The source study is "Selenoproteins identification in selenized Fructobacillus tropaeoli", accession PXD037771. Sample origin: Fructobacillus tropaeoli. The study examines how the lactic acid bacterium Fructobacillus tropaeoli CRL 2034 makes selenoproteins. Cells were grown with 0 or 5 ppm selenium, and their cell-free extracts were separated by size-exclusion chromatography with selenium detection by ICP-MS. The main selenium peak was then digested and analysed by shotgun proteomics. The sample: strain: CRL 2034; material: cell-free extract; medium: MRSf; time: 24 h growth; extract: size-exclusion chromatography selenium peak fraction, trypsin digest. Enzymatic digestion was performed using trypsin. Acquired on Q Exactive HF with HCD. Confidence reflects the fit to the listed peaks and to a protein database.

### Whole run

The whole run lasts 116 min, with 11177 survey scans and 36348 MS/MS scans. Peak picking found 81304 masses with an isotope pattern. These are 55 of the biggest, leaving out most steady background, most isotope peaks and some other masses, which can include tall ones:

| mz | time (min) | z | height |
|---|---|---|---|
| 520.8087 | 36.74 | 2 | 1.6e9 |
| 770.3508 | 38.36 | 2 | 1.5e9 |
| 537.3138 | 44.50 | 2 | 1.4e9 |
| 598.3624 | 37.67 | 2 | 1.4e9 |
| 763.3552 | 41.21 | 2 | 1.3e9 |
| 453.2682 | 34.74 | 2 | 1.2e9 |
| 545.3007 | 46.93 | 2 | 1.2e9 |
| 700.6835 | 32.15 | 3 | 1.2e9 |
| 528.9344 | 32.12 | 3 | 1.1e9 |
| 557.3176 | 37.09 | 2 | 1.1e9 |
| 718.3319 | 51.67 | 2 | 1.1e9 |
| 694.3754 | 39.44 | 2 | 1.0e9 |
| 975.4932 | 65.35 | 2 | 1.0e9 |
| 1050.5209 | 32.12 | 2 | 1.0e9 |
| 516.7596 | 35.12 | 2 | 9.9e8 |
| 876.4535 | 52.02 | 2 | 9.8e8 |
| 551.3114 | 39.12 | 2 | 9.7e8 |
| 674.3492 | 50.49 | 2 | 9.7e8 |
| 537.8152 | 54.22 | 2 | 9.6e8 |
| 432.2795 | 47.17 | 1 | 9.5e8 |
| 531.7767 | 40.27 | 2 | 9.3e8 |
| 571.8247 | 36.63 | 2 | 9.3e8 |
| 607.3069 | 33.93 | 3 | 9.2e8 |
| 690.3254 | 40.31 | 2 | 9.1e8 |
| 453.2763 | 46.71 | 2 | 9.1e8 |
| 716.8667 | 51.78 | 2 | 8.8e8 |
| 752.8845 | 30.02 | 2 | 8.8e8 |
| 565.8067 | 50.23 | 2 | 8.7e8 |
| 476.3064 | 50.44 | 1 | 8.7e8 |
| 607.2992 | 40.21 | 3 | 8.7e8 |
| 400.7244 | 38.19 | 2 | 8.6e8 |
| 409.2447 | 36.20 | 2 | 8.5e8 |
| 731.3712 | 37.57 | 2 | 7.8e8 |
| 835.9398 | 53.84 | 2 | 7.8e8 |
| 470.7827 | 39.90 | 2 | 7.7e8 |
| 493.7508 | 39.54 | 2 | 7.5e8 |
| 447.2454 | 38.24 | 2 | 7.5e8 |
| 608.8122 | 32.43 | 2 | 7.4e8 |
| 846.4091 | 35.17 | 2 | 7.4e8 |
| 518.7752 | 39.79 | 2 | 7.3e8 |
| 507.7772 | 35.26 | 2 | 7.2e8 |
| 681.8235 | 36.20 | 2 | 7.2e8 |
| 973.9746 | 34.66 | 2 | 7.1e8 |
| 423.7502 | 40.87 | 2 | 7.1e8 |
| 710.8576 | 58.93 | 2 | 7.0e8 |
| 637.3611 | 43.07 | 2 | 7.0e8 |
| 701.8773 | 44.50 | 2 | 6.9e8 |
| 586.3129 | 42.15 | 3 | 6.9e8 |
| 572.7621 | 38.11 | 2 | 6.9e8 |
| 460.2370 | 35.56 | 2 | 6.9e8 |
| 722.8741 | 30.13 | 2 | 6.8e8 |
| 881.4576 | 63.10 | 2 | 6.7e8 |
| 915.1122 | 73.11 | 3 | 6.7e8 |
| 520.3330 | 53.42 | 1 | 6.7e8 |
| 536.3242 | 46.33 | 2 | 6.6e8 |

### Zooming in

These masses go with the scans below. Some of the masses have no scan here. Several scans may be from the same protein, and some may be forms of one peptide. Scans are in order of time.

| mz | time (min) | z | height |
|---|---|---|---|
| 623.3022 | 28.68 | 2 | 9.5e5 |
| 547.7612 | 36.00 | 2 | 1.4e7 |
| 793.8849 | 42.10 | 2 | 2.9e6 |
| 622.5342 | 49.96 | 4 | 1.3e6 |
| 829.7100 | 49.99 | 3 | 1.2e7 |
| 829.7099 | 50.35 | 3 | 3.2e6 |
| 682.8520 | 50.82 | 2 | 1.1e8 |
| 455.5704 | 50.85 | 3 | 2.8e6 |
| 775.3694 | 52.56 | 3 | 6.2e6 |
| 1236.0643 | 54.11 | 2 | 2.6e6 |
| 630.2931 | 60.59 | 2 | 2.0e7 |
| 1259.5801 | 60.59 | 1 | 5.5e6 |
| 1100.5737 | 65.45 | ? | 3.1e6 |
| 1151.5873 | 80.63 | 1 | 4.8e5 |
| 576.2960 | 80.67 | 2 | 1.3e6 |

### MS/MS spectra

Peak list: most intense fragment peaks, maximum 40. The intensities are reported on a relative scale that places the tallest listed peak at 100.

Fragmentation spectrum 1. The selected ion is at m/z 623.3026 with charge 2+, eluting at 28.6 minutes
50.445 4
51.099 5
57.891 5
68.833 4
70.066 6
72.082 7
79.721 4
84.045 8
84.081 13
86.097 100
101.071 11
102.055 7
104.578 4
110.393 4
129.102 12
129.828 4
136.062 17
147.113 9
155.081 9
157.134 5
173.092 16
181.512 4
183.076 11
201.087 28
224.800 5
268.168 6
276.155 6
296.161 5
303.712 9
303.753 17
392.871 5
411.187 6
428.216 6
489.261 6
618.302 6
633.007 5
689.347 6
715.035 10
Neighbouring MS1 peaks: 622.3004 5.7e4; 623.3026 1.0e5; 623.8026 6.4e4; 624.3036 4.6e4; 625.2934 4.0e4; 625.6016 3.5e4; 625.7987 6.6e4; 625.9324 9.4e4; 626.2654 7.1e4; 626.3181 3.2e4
Candidates, best first:
1. EAIDQAENVEK [0.99]
Source protein: Inosine 5'-monophosphate dehydrogenase (FTRO_0021870, A0A3F3H032)
Fragment matches:
* 72.082 = imm. V
* 84.045 = imm. E-18
* 84.081 = imm. K-17
* 86.097 = imm. L/I
* 101.071 = imm. Q
* 102.055 = a1
* 129.102 = y1-18
* 147.113 = y1
* 173.092 = a2
* 183.076 = b2-18
* 201.087 = b2
* 276.155 = y2
* 296.161 = b3-18
* 411.187 = b4-18
* 428.216 = internal AIDQ
* 489.261 = y4
* 689.347 = y6

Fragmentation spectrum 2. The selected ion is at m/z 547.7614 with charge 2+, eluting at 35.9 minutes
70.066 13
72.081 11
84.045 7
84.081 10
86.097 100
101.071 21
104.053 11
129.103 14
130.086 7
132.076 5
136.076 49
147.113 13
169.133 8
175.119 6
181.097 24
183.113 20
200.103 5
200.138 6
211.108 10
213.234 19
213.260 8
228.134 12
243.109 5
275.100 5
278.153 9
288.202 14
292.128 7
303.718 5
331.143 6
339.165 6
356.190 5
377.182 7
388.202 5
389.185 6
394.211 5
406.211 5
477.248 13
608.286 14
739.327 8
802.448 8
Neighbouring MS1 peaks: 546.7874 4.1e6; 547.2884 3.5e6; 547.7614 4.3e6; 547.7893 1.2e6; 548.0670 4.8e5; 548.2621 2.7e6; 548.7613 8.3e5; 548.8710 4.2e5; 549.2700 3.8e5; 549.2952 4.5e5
Candidates, best first:
1. LNQMMAQMK [0.99]
Source protein: UPF0154 family (YneF) (FTRO_0021000, A0A3F3HE79)
Fragment matches:
* 84.045 = imm. Q-17
* 84.081 = imm. K-17
* 86.097 = imm. L/I
* 101.071 = imm. Q
* 104.053 = imm. M
* 129.103 = y1-18
* 130.086 = y1-17
* 147.113 = y1
* 200.103 = internal AQ
* 200.138 = a2
* 211.108 = b2-17
* 228.134 = b2
* 243.109 = internal NQ
* 278.153 = y2
* 331.143 = internal MAQ
* 339.165 = b3-17
* 356.190 = b3
* 388.202 = y3-18
* 389.185 = y3-17
* 406.211 = y3
* 477.248 = y4
* 608.286 = y5
* 739.327 = y6

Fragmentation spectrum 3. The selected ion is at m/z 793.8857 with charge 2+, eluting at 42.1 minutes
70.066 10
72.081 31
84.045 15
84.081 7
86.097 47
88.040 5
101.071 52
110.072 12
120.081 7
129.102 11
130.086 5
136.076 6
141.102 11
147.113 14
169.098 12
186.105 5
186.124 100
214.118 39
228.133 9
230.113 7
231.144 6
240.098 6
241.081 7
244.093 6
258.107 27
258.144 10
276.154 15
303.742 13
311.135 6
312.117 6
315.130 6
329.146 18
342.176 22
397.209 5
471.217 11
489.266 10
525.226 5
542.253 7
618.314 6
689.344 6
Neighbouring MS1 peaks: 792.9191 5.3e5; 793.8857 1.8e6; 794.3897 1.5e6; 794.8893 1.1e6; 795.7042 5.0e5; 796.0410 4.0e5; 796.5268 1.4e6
Relative to scan 1, this peptide measures about 341.17 Da heavier. Recurring here: that scan's y1, y2, y4 and y6. Moved by the same mass: scan 1's b2 to 542.253 (b5 here).
Candidates, best first:
1. NVQEAIDQAENVEK [0.99]
Source protein: Inosine 5'-monophosphate dehydrogenase (FTRO_0021870, A0A3F3H032)
Fragment matches:
* 72.081 = imm. V
* 84.045 = imm. E-18
* 84.081 = imm. K-17
* 86.097 = imm. L/I
* 88.040 = imm. D
* 101.071 = imm. Q
* 129.102 = y1-18
* 130.086 = y1-17
* 147.113 = y1
* 186.124 = a2
* 214.118 = b2
* 228.133 = internal VQ
* 230.113 = internal QE-28
* 240.098 = internal QE-18
* 244.093 = internal DQ
* 258.107 = internal QE
* 258.144 = y2-18
* 276.154 = y2
* 311.135 = internal QEA-18
* 315.130 = internal DQA
* 329.146 = internal QEA
* 342.176 = b3
* 471.217 = b4
* 489.266 = y4
* 525.226 = b5-17
* 542.253 = b5
* 618.314 = y5
* 689.344 = y6

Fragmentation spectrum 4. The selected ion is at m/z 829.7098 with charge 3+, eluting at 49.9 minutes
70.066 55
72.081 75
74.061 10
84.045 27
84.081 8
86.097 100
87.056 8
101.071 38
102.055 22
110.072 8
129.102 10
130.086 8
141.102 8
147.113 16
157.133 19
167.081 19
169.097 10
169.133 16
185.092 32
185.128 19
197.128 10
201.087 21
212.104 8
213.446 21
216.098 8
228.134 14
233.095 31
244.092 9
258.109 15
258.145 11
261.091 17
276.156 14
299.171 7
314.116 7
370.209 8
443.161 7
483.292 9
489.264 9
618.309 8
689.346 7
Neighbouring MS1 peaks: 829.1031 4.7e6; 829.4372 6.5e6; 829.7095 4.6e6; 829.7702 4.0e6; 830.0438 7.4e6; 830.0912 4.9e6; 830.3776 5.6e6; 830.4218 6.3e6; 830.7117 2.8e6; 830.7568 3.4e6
Compared with scan 3, the neutral mass is about 900.35 Da heavier. Shared peaks include that scan's y1, y2, y4, y5 and y6.
Candidates, best first:
1. EMAEM(+15.99)GVHNVQEAIDQAENVEK [0.90]
Source protein: Inosine 5'-monophosphate dehydrogenase (FTRO_0021870, A0A3F3H032)
Fragment matches:
* 72.081 = imm. V
* 74.061 = y1^2+
* 84.045 = imm. E-18
* 84.081 = imm. K-17
* 86.097 = imm. L/I
* 87.056 = imm. N
* 101.071 = imm. Q
* 102.055 = a1
* 110.072 = imm. H
* 129.102 = y1-18
* 130.086 = y1-17
* 147.113 = y1
* 157.133 = internal AI-28
* 185.128 = internal AI
* 201.087 = internal AE
* 216.098 = internal DQ-28
* 228.134 = internal VQ
* 233.095 = a2
* 244.092 = internal DQ
* 258.109 = internal QE
* 258.145 = y2-18
* 261.091 = b2
* 276.156 = y2
* 314.116 = b3-18
* 443.161 = b4-18
* 489.264 = y4
* 618.309 = y5
* 689.346 = y6

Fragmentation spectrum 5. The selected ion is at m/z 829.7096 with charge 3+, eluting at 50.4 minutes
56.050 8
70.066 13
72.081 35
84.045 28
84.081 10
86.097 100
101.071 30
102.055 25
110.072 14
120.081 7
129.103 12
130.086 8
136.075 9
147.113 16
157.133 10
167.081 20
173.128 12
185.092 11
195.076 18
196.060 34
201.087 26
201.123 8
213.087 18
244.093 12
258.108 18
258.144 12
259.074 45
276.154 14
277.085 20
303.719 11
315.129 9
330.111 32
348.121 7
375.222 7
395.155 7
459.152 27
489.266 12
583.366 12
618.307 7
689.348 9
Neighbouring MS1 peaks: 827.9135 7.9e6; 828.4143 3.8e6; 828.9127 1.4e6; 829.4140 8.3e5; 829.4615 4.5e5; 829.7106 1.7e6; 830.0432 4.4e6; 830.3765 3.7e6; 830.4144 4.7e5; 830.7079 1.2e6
The same precursor as scan 4 and at about the same time. A modification may sit on another residue here, which would move the fragments between the two sites. Recurring here: scan 4's y1, y2, y4, y5 and y6.
Candidates, best first:
1. EM(+15.99)AEMGVHNVQEAIDQAENVEK [0.90]
Source protein: Inosine 5'-monophosphate dehydrogenase (FTRO_0021870, A0A3F3H032)
Fragment matches:
* 72.081 = imm. V
* 84.045 = imm. E-18
* 84.081 = imm. K-17
* 86.097 = imm. L/I
* 101.071 = imm. Q
* 102.055 = a1
* 110.072 = imm. H
* 129.103 = y1-18
* 130.086 = y1-17
* 147.113 = y1
* 201.087 = internal AE
* 213.087 = b2-64
* 244.093 = internal DQ
* 258.108 = internal QE
* 258.144 = y2-18
* 259.074 = b2-18
* 276.154 = y2
* 277.085 = b2
* 315.129 = internal DQA
* 330.111 = b3-18
* 348.121 = b3
* 375.222 = y3
* 459.152 = b4-18
* 489.266 = y4
* 618.307 = y5
* 689.348 = y6

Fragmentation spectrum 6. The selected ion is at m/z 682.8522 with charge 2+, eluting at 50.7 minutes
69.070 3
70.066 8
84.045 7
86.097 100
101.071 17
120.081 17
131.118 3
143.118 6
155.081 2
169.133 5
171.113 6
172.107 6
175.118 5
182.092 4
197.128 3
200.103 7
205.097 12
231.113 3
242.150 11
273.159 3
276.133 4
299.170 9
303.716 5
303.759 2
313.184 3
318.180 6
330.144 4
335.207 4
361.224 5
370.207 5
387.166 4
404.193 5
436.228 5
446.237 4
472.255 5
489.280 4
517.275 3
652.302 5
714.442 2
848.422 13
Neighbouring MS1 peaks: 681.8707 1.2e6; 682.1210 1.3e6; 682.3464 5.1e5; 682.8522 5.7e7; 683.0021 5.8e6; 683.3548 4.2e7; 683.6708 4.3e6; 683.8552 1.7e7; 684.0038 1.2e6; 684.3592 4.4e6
Candidates, best first:
1. FGIQAPVSEFNR [0.99]
Source protein: D-alanyl carrier protein (dltC, A0A3F3HG00)
Fragment matches:
* 70.066 = imm. P
* 84.045 = imm. E-18
* 86.097 = imm. L/I
* 101.071 = imm. Q
* 120.081 = imm. F
* 143.118 = internal GI-28
* 169.133 = internal PV-28
* 171.113 = internal GI
* 172.107 = internal QA-28
* 175.118 = y1
* 197.128 = internal PV
* 200.103 = internal QA
* 205.097 = b2
* 242.150 = internal IQ
* 299.170 = internal GIQ
* 313.184 = internal IQA
* 318.180 = b3
* 370.207 = internal GIQA
* 436.228 = y3
* 446.237 = b4
* 489.280 = a5
* 517.275 = b5
* 652.302 = y5
* 848.422 = y7

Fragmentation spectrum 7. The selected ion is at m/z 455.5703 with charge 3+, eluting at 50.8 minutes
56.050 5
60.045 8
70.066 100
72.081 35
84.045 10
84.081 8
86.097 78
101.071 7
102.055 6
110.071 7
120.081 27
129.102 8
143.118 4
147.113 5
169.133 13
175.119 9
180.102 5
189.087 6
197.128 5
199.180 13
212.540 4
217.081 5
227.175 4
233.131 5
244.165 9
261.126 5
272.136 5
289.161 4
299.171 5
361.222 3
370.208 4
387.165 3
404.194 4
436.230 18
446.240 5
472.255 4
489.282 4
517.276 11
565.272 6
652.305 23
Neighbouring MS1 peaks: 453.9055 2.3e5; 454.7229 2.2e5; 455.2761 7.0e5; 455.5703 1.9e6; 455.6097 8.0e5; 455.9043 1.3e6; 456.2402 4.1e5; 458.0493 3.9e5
Same neutral mass as scan 6, in a different charge state and at about the same time. Shared peaks include scan 6's b4, b5, y1, y3 and y5.
Candidates, best first:
1. FGIQAPVSEFNR [0.99]
Source protein: D-alanyl carrier protein (dltC, A0A3F3HG00)
Fragment matches:
* 60.045 = imm. S
* 70.066 = imm. P
* 72.081 = imm. V
* 84.045 = imm. E-18
* 86.097 = imm. L/I
* 101.071 = imm. Q
* 102.055 = imm. E
* 120.081 = imm. F
* 169.133 = internal PV-28
* 175.119 = y1
* 189.087 = internal SE-28
* 197.128 = internal PV
* 217.081 = internal SE
* 272.136 = y2-17
* 289.161 = y2
* 299.171 = internal GIQ
* 370.208 = internal GIQA
* 436.230 = y3
* 446.240 = b4
* 489.282 = a5
* 517.276 = b5
* 565.272 = y4
* 652.305 = y5

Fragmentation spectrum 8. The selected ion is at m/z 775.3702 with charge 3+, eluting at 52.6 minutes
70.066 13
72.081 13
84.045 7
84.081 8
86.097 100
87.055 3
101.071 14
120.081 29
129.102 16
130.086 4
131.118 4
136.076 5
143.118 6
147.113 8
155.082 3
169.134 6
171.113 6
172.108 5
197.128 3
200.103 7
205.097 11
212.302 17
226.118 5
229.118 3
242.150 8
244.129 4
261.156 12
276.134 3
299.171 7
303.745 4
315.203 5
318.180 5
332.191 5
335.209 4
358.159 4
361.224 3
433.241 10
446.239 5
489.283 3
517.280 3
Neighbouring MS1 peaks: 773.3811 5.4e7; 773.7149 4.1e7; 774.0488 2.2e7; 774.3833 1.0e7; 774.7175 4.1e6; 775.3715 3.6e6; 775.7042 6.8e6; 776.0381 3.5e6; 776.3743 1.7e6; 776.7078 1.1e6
Against scan 6, the neutral mass is about 959.40 Da heavier. The peaks in common include that scan's b2, b3, b4 and b5.
Candidates, best first:
1. FGIQAPVSEFNREDWDTANK [0.90]
Source protein: D-alanyl carrier protein (dltC, A0A3F3HG00)
Fragment matches:
* 70.066 = imm. P
* 72.081 = imm. V
* 84.045 = imm. E-18
* 84.081 = imm. K-17
* 86.097 = imm. L/I
* 87.055 = imm. N
* 101.071 = imm. Q
* 120.081 = imm. F
* 129.102 = y1-18
* 130.086 = y1-17
* 143.118 = internal GI-28
* 147.113 = y1
* 169.134 = internal PV-28
* 171.113 = internal GI
* 172.108 = internal QA-28
* 197.128 = internal PV
* 200.103 = internal QA
* 205.097 = b2
* 242.150 = internal IQ
* 244.129 = y2-17
* 261.156 = y2
* 299.171 = internal GIQ
* 318.180 = b3
* 332.191 = y3
* 433.241 = y4
* 446.239 = b4
* 489.283 = a5
* 517.280 = b5

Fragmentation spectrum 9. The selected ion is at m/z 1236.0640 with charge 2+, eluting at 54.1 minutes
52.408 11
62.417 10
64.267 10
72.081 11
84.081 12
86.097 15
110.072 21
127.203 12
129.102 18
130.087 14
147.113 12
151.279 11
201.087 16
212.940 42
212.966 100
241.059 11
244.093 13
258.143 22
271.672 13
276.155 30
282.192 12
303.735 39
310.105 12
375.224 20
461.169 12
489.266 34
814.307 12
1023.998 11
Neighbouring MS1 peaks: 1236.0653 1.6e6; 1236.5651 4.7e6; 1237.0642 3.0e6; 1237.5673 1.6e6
Against scan 5, this peptide measures about 15.99 Da lighter. Shared peaks include that scan's y1, y2, y3 and y4.
Candidates, best first:
1. EMAEMGVHNVQEAIDQAENVEK [0.60]
Source protein: Inosine 5'-monophosphate dehydrogenase (FTRO_0021870, A0A3F3H032), if the peptide is right
Fragment matches:
* 72.081 = imm. V
* 84.081 = imm. K-17
* 86.097 = imm. L/I
* 110.072 = imm. H
* 129.102 = y1-18
* 130.087 = y1-17
* 147.113 = y1
* 258.143 = y2-18
* 276.155 = y2
* 375.224 = y3
* 461.169 = b4
* 489.266 = y4

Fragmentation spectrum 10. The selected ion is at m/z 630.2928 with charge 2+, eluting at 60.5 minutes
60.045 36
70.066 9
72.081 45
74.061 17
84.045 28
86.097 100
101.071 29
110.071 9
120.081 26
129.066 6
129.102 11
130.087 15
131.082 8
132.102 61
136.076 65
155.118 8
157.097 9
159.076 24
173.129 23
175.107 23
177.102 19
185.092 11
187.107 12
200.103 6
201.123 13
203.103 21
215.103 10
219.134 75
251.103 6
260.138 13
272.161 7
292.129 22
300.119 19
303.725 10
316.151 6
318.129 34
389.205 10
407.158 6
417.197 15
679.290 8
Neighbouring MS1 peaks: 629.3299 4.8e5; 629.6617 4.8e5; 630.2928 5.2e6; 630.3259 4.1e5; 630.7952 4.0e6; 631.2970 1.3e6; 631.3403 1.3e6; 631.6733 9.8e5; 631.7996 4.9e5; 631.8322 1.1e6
Candidates, best first:
1. TTDVFDYQASL [0.99]
Source protein: Inosine 5'-monophosphate dehydrogenase (FTRO_0021870, A0A3F3H032)
Fragment matches:
* 60.045 = imm. S
* 72.081 = imm. V
* 74.061 = a1
* 84.045 = imm. Q-17
* 86.097 = imm. L/I
* 101.071 = imm. Q
* 120.081 = imm. F
* 131.082 = internal AS-28
* 132.102 = y1
* 136.076 = imm. Y
* 159.076 = internal AS
* 175.107 = a2
* 185.092 = b2-18
* 187.107 = internal DV-28
* 200.103 = internal QA
* 201.123 = y2-18
* 203.103 = b2
* 215.103 = internal DV
* 219.134 = y2
* 272.161 = y3-18
* 292.129 = internal YQ
* 300.119 = b3-18
* 316.151 = internal TDV
* 318.129 = b3
* 389.205 = a4
* 407.158 = internal DYQ
* 417.197 = b4
* 679.290 = b6

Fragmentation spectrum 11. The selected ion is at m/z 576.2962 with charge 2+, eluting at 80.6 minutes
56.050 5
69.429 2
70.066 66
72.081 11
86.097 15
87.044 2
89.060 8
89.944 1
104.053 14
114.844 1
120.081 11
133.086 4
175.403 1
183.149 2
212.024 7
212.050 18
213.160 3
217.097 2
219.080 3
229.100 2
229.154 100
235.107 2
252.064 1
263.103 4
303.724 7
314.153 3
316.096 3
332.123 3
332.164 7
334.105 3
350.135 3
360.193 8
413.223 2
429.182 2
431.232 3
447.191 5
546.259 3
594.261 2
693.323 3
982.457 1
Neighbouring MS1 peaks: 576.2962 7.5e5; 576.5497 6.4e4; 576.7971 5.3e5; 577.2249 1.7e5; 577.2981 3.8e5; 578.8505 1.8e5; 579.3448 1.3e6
Candidates, best first:
1. FDSMLVVMPL [0.99]
Source protein: Phosphatidate cytidylyltransferase (FTRO_0021580, A0A3F3HDA6)
Fragment matches:
* 70.066 = imm. P
* 72.081 = imm. V
* 86.097 = imm. L/I
* 104.053 = imm. M
* 120.081 = imm. F
* 213.160 = internal LV
* 219.080 = internal SM
* 229.100 = internal MP
* 229.154 = y2
* 235.107 = a2
* 263.103 = b2
* 314.153 = internal SML-18
* 316.096 = internal DSM-18
* 332.123 = b3-18
* 332.164 = internal SML
* 334.105 = internal DSM
* 350.135 = b3
* 360.193 = y3
* 431.232 = internal SMLV
* 447.191 = internal DSML
* 594.261 = b5
* 693.323 = b6

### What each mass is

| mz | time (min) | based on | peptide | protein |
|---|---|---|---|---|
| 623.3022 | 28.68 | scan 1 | EAIDQAENVEK | Inosine 5'-monophosphate dehydrogenase (A0A3F3H032) |
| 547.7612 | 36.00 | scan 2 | LNQMMAQMK | UPF0154 family (YneF) (A0A3F3HE79) |
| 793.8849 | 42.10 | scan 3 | NVQEAIDQAENVEK | Inosine 5'-monophosphate dehydrogenase (A0A3F3H032) |
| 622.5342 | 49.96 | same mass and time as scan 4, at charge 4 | EMAEM(+15.99)GVHNVQEAIDQAENVEK | Inosine 5'-monophosphate dehydrogenase (A0A3F3H032) |
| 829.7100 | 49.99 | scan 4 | EMAEM(+15.99)GVHNVQEAIDQAENVEK | Inosine 5'-monophosphate dehydrogenase (A0A3F3H032) |
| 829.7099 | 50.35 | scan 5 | EM(+15.99)AEMGVHNVQEAIDQAENVEK | Inosine 5'-monophosphate dehydrogenase (A0A3F3H032) |
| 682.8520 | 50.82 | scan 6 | FGIQAPVSEFNR | dltC |
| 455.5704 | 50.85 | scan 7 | FGIQAPVSEFNR | dltC |
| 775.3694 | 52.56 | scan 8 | FGIQAPVSEFNREDWDTANK | dltC |
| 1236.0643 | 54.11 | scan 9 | EMAEMGVHNVQEAIDQAENVEK (uncertain) | Inosine 5'-monophosphate dehydrogenase (A0A3F3H032), if the peptide is right |
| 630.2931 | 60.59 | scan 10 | TTDVFDYQASL | Inosine 5'-monophosphate dehydrogenase (A0A3F3H032) |
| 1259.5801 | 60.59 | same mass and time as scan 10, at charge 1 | TTDVFDYQASL | Inosine 5'-monophosphate dehydrogenase (A0A3F3H032) |
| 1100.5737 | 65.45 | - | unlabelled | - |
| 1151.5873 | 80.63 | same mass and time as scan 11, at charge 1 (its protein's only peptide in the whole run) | FDSMLVVMPL | Phosphatidate cytidylyltransferase (A0A3F3HDA6) (rests on one peptide) |
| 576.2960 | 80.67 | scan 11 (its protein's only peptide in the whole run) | FDSMLVVMPL | Phosphatidate cytidylyltransferase (A0A3F3HDA6) (rests on one peptide) |

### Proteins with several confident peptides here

- Scans 1, 3, 4, 5 and 10: 4 peptides of Inosine 5'-monophosphate dehydrogenase (FTRO_0021870, A0A3F3H032). These scans cover residues 338-370 of its 370 residues. Scan 9 may belong here too.
- Scans 6, 7 and 8: 2 peptides of D-alanyl carrier protein (dltC, A0A3F3HG00). These scans cover residues 49-68 of its 78 residues.